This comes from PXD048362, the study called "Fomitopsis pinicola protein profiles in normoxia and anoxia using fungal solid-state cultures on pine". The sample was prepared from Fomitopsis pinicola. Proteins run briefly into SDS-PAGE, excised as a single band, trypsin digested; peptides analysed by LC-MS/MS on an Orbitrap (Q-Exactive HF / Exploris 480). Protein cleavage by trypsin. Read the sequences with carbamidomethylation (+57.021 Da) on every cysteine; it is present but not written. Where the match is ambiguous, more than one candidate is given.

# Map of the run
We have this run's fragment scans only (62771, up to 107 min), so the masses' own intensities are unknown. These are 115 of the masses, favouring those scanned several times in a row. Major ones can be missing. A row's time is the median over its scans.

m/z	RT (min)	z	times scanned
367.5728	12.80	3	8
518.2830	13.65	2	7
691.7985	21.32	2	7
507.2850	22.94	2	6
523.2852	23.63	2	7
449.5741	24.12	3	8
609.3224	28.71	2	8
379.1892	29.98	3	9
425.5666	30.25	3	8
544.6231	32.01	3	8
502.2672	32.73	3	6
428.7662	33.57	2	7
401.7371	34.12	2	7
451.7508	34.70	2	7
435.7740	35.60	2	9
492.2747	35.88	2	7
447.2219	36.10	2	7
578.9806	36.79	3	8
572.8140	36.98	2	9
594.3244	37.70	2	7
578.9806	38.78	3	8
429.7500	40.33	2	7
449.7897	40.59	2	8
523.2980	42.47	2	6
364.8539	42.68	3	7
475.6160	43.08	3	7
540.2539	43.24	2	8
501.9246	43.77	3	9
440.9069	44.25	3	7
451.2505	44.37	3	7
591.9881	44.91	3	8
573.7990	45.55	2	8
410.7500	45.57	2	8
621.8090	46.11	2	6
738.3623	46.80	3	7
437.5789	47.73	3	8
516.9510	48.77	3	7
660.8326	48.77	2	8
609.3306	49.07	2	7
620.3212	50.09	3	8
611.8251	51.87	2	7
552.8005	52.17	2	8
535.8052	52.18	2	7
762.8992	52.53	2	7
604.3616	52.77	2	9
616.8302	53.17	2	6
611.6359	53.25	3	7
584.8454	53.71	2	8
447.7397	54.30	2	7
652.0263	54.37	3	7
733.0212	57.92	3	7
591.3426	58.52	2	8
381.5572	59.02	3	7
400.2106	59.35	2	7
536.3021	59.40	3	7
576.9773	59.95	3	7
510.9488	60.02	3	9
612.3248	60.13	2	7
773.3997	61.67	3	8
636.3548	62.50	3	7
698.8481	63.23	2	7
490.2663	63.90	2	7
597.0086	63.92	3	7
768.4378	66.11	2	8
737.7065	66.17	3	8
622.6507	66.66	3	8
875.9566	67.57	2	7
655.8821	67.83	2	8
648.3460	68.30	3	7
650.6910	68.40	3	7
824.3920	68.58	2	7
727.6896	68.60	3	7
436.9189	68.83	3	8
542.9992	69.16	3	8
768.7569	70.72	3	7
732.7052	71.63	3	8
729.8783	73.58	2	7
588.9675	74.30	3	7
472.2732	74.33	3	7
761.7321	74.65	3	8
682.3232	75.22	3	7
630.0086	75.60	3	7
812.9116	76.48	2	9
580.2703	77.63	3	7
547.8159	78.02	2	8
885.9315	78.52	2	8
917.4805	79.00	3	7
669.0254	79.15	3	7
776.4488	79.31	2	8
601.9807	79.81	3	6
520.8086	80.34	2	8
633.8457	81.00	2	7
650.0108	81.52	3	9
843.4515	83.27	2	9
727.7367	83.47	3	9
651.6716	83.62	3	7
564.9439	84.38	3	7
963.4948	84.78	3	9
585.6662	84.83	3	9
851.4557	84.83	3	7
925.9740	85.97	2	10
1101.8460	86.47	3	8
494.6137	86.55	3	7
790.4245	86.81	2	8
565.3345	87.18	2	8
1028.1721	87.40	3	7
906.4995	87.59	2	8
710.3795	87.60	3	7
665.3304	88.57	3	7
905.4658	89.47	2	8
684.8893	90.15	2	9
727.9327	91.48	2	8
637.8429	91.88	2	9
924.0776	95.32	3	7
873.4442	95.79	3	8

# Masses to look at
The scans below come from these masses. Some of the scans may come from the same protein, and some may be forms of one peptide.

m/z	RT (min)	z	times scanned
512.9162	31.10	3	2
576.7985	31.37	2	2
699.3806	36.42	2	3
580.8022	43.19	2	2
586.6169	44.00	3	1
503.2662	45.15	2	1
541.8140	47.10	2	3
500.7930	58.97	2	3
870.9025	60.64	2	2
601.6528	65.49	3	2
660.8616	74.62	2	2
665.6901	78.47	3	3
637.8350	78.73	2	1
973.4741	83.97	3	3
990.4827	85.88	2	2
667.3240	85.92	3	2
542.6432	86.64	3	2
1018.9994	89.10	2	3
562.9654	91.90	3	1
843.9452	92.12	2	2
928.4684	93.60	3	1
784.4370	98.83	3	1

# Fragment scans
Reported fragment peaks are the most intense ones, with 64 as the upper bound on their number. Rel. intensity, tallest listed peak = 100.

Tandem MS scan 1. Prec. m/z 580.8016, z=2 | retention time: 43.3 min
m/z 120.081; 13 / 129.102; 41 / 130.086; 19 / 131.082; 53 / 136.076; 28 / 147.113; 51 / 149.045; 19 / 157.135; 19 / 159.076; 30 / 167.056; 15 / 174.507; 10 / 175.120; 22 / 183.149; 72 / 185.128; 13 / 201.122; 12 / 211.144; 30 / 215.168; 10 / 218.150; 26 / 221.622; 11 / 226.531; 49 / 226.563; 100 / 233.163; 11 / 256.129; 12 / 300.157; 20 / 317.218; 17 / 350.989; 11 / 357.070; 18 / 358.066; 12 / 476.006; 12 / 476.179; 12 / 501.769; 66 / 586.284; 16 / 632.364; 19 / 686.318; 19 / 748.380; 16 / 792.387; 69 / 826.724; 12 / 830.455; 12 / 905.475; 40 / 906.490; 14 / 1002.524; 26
Peptide candidates:
1. SAPLCSLDVAK - secure
From: Dipeptidyl peptidase 3 (FOMPIDRAFT_1021141, S8ELQ5, Fomitopsis schrenkii)
Assigned peaks: y1-H2O 129.102, y1-NH3 130.086, a2 131.082, y1 147.113, b2 159.076, int(PL-CO) 183.149, y2-NH3 201.122, int(PL) 211.144, y2 218.150, b3 256.129, y3 317.218, int(CSLD) 476.179, y9(2+) 501.769, y6 632.364, int(PLCSLD) 686.318, y7 792.387, y8 905.475, y9 1002.524

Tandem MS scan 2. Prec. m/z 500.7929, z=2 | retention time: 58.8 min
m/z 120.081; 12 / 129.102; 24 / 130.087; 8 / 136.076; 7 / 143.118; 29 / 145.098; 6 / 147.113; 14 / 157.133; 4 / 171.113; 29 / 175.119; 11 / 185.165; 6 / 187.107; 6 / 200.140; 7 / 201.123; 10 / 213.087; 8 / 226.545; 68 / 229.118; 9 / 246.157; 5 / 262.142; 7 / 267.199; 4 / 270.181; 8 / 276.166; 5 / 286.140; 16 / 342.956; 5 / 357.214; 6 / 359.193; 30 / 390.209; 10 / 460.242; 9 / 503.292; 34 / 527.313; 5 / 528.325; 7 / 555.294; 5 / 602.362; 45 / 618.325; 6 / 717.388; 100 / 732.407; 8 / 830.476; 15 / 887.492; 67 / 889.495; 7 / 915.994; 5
Peptide candidates:
1. LGIDVLNTR - secure
From: Dipeptidyl peptidase 3 (FOMPIDRAFT_1021141, S8ELQ5, Fomitopsis schrenkii)
Assigned peaks: a2 143.118, b2 171.113, y1 175.119, int(ID-CO) 201.123, int(ID) 229.118, y2 276.166, int(GID) 286.140, y3 390.209, y4 503.292, y5 602.362, y6 717.388, y7 830.476, y8 887.492

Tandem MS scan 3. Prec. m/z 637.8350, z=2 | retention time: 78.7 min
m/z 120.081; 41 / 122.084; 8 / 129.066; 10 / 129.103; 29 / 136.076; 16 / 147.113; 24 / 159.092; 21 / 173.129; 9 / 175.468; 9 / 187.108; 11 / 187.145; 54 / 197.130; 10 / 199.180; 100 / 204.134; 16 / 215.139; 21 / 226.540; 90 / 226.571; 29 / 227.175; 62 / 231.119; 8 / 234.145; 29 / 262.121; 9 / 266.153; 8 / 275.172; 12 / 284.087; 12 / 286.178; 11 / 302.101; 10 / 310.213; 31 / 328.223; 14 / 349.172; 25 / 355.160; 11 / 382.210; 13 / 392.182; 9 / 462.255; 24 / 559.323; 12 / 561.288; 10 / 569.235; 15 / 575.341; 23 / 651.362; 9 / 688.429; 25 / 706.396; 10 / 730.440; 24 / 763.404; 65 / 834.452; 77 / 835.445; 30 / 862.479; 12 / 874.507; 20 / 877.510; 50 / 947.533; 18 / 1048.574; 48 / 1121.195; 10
Peptide candidates:
1. EGDVWIIIDSK - secure
From: Acyl-CoA dehydrogenase NM domain-like protein (DAEQUDRAFT_682431, A0A165U6N8, Daedalea quercina)
Assigned peaks: y1-H2O 129.103, y1 147.113, W immonium 159.092, y2 234.145, b3-H2O 284.087, b3 302.101, y3 349.172, y4 462.255, b5-H2O 569.235, y5 575.341, y6 688.429, y7 874.507
Likely interfering peptide: LITLAGFGNLAGK, 2+, precursor 637.88. Ions: y2 204.134, b2 227.175, y3 275.172, b3 328.223, y6 559.323, y9 834.452, y10 947.533, y11 1048.574

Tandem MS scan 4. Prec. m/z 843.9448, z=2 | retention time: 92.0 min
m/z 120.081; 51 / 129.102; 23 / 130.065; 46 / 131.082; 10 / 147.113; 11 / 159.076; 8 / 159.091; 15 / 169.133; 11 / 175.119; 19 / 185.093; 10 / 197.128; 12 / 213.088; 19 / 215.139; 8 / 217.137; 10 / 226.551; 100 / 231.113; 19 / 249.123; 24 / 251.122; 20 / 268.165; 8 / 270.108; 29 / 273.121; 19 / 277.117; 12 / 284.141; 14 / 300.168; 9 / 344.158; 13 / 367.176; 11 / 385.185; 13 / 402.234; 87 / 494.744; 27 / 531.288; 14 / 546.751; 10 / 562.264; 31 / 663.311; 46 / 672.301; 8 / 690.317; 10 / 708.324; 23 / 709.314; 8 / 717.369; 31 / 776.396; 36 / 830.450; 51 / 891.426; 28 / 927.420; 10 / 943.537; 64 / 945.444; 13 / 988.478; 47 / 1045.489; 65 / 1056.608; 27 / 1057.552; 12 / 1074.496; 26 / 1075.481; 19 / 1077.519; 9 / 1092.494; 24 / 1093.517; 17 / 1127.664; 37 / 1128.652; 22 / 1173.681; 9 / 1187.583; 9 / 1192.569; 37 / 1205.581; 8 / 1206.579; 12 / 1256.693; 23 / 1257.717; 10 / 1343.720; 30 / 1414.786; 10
Peptide candidates:
1. SANASEALLLWNELR - secure
From: Dipeptidyl peptidase 3 (FOMPIDRAFT_1021141, S8ELQ5, Fomitopsis schrenkii)
Assigned peaks: a2 131.082, b2 159.076, W immonium 159.091, y1 175.119, b3 273.121, b4 344.158, y4 531.288, y5 717.369, y6 830.450, y7 943.537, y8 1056.608, y9 1127.664, y10 1256.693, y11 1343.720, y12 1414.786
Likely interfering peptide: EFSDKTPWTIMFGPDLTCPGTK, 3+, precursor 843.40. Ions: y1 147.113, b2 277.117, y4 402.234, y5 562.264, y6 663.311, b6 708.324, y7 776.396, y8 891.426, y9 988.478, b9 1092.494, y11 1192.569, b10 1205.581

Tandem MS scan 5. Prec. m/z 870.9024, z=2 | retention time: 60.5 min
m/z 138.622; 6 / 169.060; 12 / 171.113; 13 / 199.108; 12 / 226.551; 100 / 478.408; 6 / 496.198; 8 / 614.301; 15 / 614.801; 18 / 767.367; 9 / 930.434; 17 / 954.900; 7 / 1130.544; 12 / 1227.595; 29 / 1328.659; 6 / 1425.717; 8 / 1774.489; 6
Peptide candidates:
1. EGEPTPSIYADEAFSK - probable
From: Carnitine O-acetyltransferase, mitochondrial (FOMPIDRAFT_1025351, S8DZF3, Fomitopsis schrenkii)
Assigned peaks: b2-H2O 169.060, b5-H2O 496.198, y11(2+) 614.301, y11(2+) M+1 614.801, y7 767.367, y8 930.434, y10 1130.544, y11 1227.595, y12 1328.659, y13 1425.717

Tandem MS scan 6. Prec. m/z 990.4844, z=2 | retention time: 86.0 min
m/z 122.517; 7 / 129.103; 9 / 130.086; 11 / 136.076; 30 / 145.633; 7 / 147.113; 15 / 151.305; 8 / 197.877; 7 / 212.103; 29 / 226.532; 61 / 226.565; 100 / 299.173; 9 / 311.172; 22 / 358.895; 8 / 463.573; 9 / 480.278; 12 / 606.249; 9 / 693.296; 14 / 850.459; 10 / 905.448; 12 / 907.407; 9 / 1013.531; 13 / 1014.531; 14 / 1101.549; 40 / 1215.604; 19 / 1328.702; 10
Peptide candidates: no peptide assigned

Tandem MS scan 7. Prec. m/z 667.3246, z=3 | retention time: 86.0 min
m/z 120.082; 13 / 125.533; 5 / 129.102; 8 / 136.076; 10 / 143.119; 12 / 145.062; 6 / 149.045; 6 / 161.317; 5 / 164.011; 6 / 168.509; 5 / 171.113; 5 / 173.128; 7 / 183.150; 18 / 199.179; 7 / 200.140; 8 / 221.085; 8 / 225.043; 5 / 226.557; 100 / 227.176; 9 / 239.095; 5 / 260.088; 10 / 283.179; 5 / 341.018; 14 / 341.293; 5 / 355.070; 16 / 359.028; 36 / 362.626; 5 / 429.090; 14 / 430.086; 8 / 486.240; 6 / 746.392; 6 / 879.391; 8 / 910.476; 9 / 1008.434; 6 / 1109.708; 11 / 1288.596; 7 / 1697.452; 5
Peptide candidates:
1. GIPLAMESYEYLFHSSR - probable
From: Carnitine O-acetyltransferase, mitochondrial (FOMPIDRAFT_1025351, S8DZF3, Fomitopsis schrenkii)
Assigned peaks: F immonium 120.082, Y immonium 136.076, a2 143.119, b2 171.113, y4 486.240, y6 746.392, y10 1288.596

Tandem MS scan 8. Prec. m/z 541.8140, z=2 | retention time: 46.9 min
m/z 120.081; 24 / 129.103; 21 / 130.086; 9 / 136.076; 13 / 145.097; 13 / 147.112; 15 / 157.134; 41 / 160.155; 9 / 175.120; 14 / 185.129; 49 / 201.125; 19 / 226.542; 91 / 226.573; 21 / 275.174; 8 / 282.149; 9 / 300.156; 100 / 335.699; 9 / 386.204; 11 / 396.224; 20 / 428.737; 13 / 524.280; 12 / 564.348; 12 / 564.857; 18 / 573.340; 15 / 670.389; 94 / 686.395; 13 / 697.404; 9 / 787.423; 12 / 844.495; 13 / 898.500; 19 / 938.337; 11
Peptide candidates:
1. LADLPGLQQK - secure
From: Dipeptidyl peptidase 3 (FOMPIDRAFT_1021141, S8ELQ5, Fomitopsis schrenkii)
Assigned peaks: y1-H2O 129.103, y1-NH3 130.086, y1 147.112, a2 157.134, b2 185.129, y2 275.174, b3-H2O 282.149, b3 300.156, y6(2+) 335.699, y3-NH3 386.204, int(PGLQ) 396.224, int(PGLQQ) 524.280, y5 573.340, y6 670.389, y8 898.500

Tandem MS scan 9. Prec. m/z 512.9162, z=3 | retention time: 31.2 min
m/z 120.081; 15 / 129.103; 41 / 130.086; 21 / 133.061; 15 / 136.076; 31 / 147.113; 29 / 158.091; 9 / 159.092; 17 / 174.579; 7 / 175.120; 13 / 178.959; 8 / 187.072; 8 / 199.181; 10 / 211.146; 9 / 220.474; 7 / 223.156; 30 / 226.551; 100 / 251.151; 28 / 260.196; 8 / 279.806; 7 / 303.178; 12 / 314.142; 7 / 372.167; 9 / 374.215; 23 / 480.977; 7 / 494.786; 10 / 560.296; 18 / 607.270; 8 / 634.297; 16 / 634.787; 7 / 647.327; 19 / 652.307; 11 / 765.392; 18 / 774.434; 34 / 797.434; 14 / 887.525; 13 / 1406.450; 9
Peptide candidates:
1. YAHYVGQASWAGAR - secure
From: Dipeptidyl peptidase 3 (FOMPIDRAFT_1021141, S8ELQ5, Fomitopsis schrenkii)
Assigned peaks: Y immonium 136.076, y1-NH3 158.091, W immonium 159.092, y1 175.120, y3 303.178, b3 372.167, y4 374.215, y5 560.296, b5 634.297, y6 647.327
Likely interfering peptide: HLNAESLLK, 2+, precursor 512.79. Ions: y1 147.113, b2 251.151, y2 260.196, b6 652.307, b7 765.392, y7 774.434, y8 887.525

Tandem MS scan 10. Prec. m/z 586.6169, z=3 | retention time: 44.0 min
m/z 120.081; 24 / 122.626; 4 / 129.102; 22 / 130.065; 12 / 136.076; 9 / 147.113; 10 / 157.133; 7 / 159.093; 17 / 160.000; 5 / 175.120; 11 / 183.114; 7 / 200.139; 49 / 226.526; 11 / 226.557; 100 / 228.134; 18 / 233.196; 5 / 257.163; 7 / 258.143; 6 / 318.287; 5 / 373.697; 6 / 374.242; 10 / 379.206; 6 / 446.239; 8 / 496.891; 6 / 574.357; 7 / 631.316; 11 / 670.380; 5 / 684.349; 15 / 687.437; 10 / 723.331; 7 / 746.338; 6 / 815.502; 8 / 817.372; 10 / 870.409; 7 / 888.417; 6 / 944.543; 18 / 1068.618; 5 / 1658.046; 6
Peptide candidates:
1. HLQYAAWAADGQGVDR - secure
From: Carnitine O-acetyltransferase, mitochondrial (FOMPIDRAFT_1025351, S8DZF3, Fomitopsis schrenkii)
Assigned peaks: Y immonium 136.076, W immonium 159.093, y1 175.120, b3 379.206, y4 446.239, y6 631.316, b6 684.349, y7 746.338, y8 817.372, b7 870.409, y9 888.417
Likely interfering peptide: NLEQLTVVQK, 2+, precursor 586.34. Ions: y1 147.113, b2 228.134, y3 374.242, y5 574.357, y6 687.437, y7 815.502, y8 944.543

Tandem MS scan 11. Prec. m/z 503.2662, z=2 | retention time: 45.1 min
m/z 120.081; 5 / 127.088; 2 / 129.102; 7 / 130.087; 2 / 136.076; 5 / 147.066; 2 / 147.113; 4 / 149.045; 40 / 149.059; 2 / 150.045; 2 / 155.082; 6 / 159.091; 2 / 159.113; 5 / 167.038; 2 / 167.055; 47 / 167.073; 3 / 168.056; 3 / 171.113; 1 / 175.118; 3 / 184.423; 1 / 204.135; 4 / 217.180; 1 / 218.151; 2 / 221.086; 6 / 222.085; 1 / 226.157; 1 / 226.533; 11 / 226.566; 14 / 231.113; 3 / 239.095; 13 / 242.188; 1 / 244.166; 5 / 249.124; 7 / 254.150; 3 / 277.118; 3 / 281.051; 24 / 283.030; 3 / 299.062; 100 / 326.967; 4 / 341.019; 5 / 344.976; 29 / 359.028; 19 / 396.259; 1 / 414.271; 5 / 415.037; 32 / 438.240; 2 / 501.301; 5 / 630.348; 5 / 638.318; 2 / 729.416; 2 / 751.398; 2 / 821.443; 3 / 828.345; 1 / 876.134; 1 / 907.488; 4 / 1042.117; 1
Peptide candidates:
1. EFVESPLGK - probable
From: Carnitine O-acetyltransferase, mitochondrial (FOMPIDRAFT_1025351, S8DZF3, Fomitopsis schrenkii)
Assigned peaks: F immonium 120.081, y1-H2O 129.102, y1-NH3 130.087, y1 147.113, y2 204.135, a2 249.124, b2 277.118, y4-H2O 396.259, y4 414.271, y5 501.301, y6 630.348, y7 729.416

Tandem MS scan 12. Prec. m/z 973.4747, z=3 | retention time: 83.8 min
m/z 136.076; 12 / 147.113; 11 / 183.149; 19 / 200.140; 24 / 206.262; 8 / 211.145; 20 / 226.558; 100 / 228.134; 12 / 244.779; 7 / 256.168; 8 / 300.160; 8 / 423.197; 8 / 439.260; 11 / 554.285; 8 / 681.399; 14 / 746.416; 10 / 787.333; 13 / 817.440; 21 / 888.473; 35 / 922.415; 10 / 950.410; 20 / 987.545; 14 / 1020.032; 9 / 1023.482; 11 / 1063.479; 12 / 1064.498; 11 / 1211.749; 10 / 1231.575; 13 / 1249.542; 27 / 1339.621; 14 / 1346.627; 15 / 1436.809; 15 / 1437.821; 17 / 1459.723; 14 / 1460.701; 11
Peptide candidates:
1. EGHVSNYYLGEPILDDEVAAVQATAEK - probable
From: Dipeptidyl peptidase 3 (FOMPIDRAFT_1021141, S8ELQ5, Fomitopsis schrenkii)
Assigned peaks: Y immonium 136.076, y1 147.113, b4 423.197, b7 787.333, y8 817.440, y9 888.473, b8 950.410, y10 987.545, b9 1063.479, b11 1249.542, y14 1459.723

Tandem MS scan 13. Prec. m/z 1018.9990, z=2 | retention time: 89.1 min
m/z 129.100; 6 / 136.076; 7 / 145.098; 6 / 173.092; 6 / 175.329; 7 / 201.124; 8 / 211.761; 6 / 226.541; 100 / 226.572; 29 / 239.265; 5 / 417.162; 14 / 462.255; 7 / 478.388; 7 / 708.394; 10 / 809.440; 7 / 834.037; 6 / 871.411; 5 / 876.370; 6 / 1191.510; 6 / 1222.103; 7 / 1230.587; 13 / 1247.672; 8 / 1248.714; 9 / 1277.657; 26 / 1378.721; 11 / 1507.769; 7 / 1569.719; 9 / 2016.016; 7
Peptide candidates:
1. TAEDLETPEELTFVLDSK - probable
From: Carnitine O-acetyltransferase, mitochondrial (FOMPIDRAFT_1025351, S8DZF3, Fomitopsis schrenkii)
Assigned peaks: a2 145.098, b2 173.092, b4 417.162, y4 462.255, y6 708.394, y7 809.440, y11 1277.657, y12 1378.721, y13 1507.769

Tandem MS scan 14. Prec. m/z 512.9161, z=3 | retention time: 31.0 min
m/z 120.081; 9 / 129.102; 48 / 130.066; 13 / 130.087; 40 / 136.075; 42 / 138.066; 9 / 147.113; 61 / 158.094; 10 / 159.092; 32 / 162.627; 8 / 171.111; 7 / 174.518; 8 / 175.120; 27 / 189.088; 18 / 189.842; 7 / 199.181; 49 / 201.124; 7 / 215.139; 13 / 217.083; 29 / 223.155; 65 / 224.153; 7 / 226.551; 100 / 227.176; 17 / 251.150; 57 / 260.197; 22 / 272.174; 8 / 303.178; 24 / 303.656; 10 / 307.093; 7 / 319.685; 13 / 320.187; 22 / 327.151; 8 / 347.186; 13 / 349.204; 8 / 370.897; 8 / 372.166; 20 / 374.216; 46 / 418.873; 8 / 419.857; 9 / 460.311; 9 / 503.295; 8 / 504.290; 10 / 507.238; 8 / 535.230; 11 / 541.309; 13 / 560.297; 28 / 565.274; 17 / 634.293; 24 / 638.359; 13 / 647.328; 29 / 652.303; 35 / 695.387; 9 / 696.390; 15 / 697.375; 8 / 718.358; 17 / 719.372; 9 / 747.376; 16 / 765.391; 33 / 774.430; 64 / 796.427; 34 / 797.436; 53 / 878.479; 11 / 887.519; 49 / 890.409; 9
Same precursor as scan 9 and at about the same time. Shared peaks include that scan's b3, b5, y1, y3, y4, y5 and y6.
Peptide candidates:
1. YAHYVGQASWAGAR - secure
From: Dipeptidyl peptidase 3 (FOMPIDRAFT_1021141, S8ELQ5, Fomitopsis schrenkii)
Assigned peaks: Y immonium 136.075, y1-NH3 158.094, W immonium 159.092, y1 175.120, y3 303.178, b3 372.166, y4 374.216, prec-NH3(3+) 507.238, b4 535.230, y5 560.297, b5 634.293, y6 647.328, y7 718.358, b8 890.409
Likely interfering peptide: HLNAESLLK, 2+, precursor 512.79. Ions: y1 147.113, b2 251.150, y2 260.197, y4 460.311, b5 565.274, b6 652.303, b7 765.391, y8 887.519

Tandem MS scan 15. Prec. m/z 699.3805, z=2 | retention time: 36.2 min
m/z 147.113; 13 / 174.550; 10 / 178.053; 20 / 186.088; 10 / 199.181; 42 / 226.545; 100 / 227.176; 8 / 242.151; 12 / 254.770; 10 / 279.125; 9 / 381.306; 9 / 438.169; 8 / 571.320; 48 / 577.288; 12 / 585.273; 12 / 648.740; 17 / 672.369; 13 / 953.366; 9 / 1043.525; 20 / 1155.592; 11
Peptide candidates:
1. IIQGQWTPQAQK - probable
From: Dipeptidyl peptidase 3 (FOMPIDRAFT_1021141, S8ELQ5, Fomitopsis schrenkii)
Assigned peaks: y1 147.113, a2 199.181, b2 227.176, y5 571.320, y10-H2O(2+) 577.288, y6 672.369, y9 1043.525

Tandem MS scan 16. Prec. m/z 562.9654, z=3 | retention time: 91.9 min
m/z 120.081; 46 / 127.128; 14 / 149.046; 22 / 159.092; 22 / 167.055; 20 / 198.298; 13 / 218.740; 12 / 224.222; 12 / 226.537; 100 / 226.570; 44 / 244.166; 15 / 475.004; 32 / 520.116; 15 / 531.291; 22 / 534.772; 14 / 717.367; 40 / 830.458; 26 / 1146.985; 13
Same neutral mass as scan 4, at another charge and at about the same time. Recurring here: that scan's y4, y5 and y6.
Peptide candidates:
1. SANASEALLLWNELR - uncertain
From: Dipeptidyl peptidase 3 (FOMPIDRAFT_1021141, S8ELQ5, Fomitopsis schrenkii), if the peptide is right
Assigned peaks: W immonium 159.092, y4 531.291, y5 717.367, y6 830.458

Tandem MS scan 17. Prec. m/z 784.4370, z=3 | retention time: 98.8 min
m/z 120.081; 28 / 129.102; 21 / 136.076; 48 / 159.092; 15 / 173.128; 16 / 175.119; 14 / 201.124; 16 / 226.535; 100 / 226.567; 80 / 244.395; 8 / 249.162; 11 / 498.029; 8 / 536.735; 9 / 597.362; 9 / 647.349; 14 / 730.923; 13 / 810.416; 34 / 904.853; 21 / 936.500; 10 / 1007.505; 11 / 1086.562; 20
Peptide candidates:
1. SIPSLVAGVTVGALYLYSANSIR - probable
From: Uncharacterized protein (FOMPIDRAFT_1022608, S8FNY3, Fomitopsis schrenkii)
Assigned peaks: Y immonium 136.076, a2 173.128, y1 175.119, b2 201.124, b6 597.362, y6 647.349, y7 810.416, y9 1086.562

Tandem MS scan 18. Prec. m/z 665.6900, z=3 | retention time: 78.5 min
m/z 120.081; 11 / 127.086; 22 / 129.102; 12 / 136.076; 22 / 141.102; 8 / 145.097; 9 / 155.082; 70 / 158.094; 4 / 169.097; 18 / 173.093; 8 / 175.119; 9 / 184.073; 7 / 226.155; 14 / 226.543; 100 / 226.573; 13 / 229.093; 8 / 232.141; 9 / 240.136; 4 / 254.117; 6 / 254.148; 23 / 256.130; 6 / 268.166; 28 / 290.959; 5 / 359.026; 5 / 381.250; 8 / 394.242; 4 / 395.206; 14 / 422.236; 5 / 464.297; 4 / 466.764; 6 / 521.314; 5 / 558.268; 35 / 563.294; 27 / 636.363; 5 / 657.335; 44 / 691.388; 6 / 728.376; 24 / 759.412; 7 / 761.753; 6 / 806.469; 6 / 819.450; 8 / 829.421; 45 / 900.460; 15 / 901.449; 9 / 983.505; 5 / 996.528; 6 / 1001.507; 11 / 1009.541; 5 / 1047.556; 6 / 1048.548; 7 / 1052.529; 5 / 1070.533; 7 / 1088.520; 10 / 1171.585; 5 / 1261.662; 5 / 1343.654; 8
Peptide candidates:
1. GPVPAVLTATSTATAVYYGR - secure
From: Uncharacterized protein (FOMPIDRAFT_1022608, S8FNY3, Fomitopsis schrenkii)
Assigned peaks: a2 127.086, Y immonium 136.076, int(PA-CO) 141.102, int(TA-CO) 145.097, b2 155.082, y1-NH3 158.094, int(PA) 169.097, int(TA) 173.093, y1 175.119, a3 226.155, y2 232.141, b3 254.148, int(VPA) 268.166, int(PAVL) 381.250, a5 394.242, y3 395.206, b5 422.236, b6 521.314, y4 558.268, y5 657.335, y6 728.376, b9 806.469, y7 829.421, y8 900.460, y9-H2O 983.505, y9 1001.507, y10-H2O 1070.533, y11-H2O 1171.585, y13-H2O 1343.654

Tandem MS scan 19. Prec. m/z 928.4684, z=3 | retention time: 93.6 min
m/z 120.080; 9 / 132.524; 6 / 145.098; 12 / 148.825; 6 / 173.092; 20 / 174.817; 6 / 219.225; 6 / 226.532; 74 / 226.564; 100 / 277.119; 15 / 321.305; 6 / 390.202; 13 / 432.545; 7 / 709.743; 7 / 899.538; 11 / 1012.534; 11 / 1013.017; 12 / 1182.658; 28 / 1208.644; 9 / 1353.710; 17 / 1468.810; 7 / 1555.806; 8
Relative to scan 13, this peptide measures about 746.40 Da heavier. The peaks in common include scan 13's b2. Moved by the same mass: that scan's y4 to 1208.644 (y10 here), y7 to 1555.806 (y13 here).
Peptide candidates:
1. TAEDLETPEELTFVLDSKTEQFIK - uncertain
From: Carnitine O-acetyltransferase, mitochondrial (FOMPIDRAFT_1025351, S8DZF3, Fomitopsis schrenkii), if the peptide is right
Assigned peaks: F immonium 120.080, a2 145.098, b2 173.092, y17(2+) 1012.534, y10 1208.644, y13 1555.806

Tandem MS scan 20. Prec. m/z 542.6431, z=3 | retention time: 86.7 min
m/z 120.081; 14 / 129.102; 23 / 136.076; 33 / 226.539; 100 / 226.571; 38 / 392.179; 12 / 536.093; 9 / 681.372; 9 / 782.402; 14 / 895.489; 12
Peptide candidates:
1. LYDLLILTFSDKGK - uncertain
From: Dipeptidyl peptidase 3 (FOMPIDRAFT_1021141, S8ELQ5, Fomitopsis schrenkii), if the peptide is right
Assigned peaks: F immonium 120.081, y1-H2O 129.102, Y immonium 136.076, b3 392.179, y7 782.402, y8 895.489

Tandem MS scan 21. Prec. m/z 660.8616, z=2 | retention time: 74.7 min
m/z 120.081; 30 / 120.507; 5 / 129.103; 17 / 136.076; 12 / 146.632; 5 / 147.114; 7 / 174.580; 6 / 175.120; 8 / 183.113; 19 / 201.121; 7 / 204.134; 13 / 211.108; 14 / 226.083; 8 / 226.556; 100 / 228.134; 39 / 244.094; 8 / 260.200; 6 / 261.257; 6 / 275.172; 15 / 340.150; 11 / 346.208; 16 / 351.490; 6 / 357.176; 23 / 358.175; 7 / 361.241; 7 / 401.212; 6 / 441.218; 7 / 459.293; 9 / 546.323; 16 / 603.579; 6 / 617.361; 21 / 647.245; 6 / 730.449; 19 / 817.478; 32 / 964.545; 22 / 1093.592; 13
Peptide candidates:
1. LNEFSLASLAAGK - secure
From: Carnitine O-acetyltransferase, mitochondrial (FOMPIDRAFT_1025351, S8DZF3, Fomitopsis schrenkii)
Assigned peaks: F immonium 120.081, y1-H2O 129.103, y1 147.114, int(SL-H2O) 183.113, int(SL) 201.121, y2 204.134, b2-NH3 211.108, int(NE-H2O) 226.083, b2 228.134, int(NE) 244.094, y3 275.172, b3-NH3 340.150, y4 346.208, b3 357.176, y5 459.293, y6 546.323, y7 617.361, y8 730.449, y9 817.478, y10 964.545, y11 1093.592

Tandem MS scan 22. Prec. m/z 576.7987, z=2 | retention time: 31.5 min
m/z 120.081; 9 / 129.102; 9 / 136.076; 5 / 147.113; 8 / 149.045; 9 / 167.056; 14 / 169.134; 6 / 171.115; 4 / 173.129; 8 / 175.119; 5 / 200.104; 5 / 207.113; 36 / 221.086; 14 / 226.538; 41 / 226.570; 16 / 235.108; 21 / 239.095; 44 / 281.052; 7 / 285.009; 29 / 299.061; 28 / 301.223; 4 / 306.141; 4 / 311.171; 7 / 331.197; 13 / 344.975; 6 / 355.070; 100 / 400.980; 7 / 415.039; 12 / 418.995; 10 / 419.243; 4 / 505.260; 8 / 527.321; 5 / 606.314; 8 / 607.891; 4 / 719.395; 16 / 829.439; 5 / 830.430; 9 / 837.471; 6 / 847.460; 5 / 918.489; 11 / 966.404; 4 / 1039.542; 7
Peptide candidates:
1. SFAQLTTQEK - secure
From: Dipeptidyl peptidase 3 (FOMPIDRAFT_1021141, S8ELQ5, Fomitopsis schrenkii)
Assigned peaks: F immonium 120.081, y1-H2O 129.102, y1 147.113, a2 207.113, b2 235.108, b3 306.141, y4 505.260, y5 606.314, y6 719.395, y7-H2O 829.439, y7-NH3 830.430, y7 847.460, y8 918.489

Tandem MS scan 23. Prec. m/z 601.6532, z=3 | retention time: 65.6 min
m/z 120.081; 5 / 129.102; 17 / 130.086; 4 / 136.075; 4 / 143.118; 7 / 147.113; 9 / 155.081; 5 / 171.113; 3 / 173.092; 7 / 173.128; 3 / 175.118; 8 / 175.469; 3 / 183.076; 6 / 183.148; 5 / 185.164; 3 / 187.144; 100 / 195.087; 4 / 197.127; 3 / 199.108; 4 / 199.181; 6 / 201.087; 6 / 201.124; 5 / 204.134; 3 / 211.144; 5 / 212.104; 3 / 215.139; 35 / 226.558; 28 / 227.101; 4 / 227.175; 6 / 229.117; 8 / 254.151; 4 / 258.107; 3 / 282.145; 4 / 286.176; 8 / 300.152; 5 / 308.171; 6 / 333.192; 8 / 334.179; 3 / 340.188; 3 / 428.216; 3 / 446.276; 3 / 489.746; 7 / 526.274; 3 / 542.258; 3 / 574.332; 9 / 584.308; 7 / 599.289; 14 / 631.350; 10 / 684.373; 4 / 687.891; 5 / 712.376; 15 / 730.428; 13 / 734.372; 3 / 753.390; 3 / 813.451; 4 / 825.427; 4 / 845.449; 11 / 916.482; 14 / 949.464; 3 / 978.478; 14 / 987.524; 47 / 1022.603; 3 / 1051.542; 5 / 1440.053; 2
Peptide candidates:
1. GHIYQLLPESSNFIGK - uncertain
2. GHIYQLIPESSNFIGK - uncertain
These differ only by I and L, which have the same mass.
From: Dipeptidyl peptidase 3 (FOMPIDRAFT_1021141, S8ELQ5, Fomitopsis schrenkii)
Assigned peaks for the leading candidate: F immonium 120.081, y1-H2O 129.102, y1-NH3 130.086, Y immonium 136.075, y1 147.113, b2 195.087, y2 204.134, b5(2+) 300.152, b3 308.171, y9(2+) 489.746, b9(2+) 526.274, b5 599.289, b6 712.376, y7-H2O 734.372, y9 978.478, b9 1051.542
Likely interfering peptide: TIAADGVGALWK, 2+, precursor 601.33. Ions: b2 215.139, b3 286.176, y2 333.192, y3 446.276, y5 574.332, y8 845.449, y9 916.482, y10 987.524

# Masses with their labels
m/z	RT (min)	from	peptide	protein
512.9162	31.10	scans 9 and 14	YAHYVGQASWAGAR	Dipeptidyl peptidase 3 (S8ELQ5)
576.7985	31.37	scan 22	SFAQLTTQEK	Dipeptidyl peptidase 3 (S8ELQ5)
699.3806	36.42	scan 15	IIQGQWTPQAQK	Dipeptidyl peptidase 3 (S8ELQ5)
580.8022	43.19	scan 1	SAPLCSLDVAK	Dipeptidyl peptidase 3 (S8ELQ5)
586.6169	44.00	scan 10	HLQYAAWAADGQGVDR	Carnitine O-acetyltransferase, mitochondrial (S8DZF3)
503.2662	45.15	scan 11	EFVESPLGK	Carnitine O-acetyltransferase, mitochondrial (S8DZF3)
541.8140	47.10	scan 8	LADLPGLQQK	Dipeptidyl peptidase 3 (S8ELQ5)
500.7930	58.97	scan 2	LGIDVLNTR	Dipeptidyl peptidase 3 (S8ELQ5)
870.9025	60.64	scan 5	EGEPTPSIYADEAFSK	Carnitine O-acetyltransferase, mitochondrial (S8DZF3)
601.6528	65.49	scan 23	GHIYQLLPESSNFIGK (I or L uncertain)	Dipeptidyl peptidase 3 (S8ELQ5)
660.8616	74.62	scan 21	LNEFSLASLAAGK	Carnitine O-acetyltransferase, mitochondrial (S8DZF3)
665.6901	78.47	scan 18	GPVPAVLTATSTATAVYYGR	Uncharacterized protein (S8FNY3)
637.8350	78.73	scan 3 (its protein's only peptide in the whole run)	EGDVWIIIDSK	Acyl-CoA dehydrogenase NM domain-like protein (A0A165U6N8) (rests on one peptide)
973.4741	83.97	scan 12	EGHVSNYYLGEPILDDEVAAVQATAEK	Dipeptidyl peptidase 3 (S8ELQ5)
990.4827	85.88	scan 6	unlabelled	-
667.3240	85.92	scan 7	GIPLAMESYEYLFHSSR	Carnitine O-acetyltransferase, mitochondrial (S8DZF3)
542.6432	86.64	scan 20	LYDLLILTFSDKGK (uncertain)	Dipeptidyl peptidase 3 (S8ELQ5), if the peptide is right
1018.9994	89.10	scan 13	TAEDLETPEELTFVLDSK	Carnitine O-acetyltransferase, mitochondrial (S8DZF3)
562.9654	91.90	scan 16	SANASEALLLWNELR (uncertain)	Dipeptidyl peptidase 3 (S8ELQ5), if the peptide is right
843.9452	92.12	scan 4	SANASEALLLWNELR	Dipeptidyl peptidase 3 (S8ELQ5)
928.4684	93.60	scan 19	TAEDLETPEELTFVLDSKTEQFIK (uncertain)	Carnitine O-acetyltransferase, mitochondrial (S8DZF3), if the peptide is right
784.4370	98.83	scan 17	SIPSLVAGVTVGALYLYSANSIR	Uncharacterized protein (S8FNY3)

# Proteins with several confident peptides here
- Scans 1, 2, 4, 8, 9, 12, 14, 15, 22 and 23: 9 peptides of Dipeptidyl peptidase 3 (FOMPIDRAFT_1021141, S8ELQ5, Fomitopsis schrenkii). These scans cover residues 14-34, 36-61, 76-85, 134-164 and 167-202 of its 693 residues. Scans 16 and 20 may belong here too.
- Scans 5, 7, 10, 11, 13 and 21: 6 peptides of Carnitine O-acetyltransferase, mitochondrial (FOMPIDRAFT_1025351, S8DZF3, Fomitopsis schrenkii). These scans cover residues 74-82, 166-182, 343-355, 363-380, 495-510 and 521-536 of its 623 residues. Scan 19 may belong here too.
- Scans 17 and 18: 2 peptides of Uncharacterized protein (FOMPIDRAFT_1022608, S8FNY3, Fomitopsis schrenkii). These scans cover residues 26-48 and 76-95 of its 102 residues.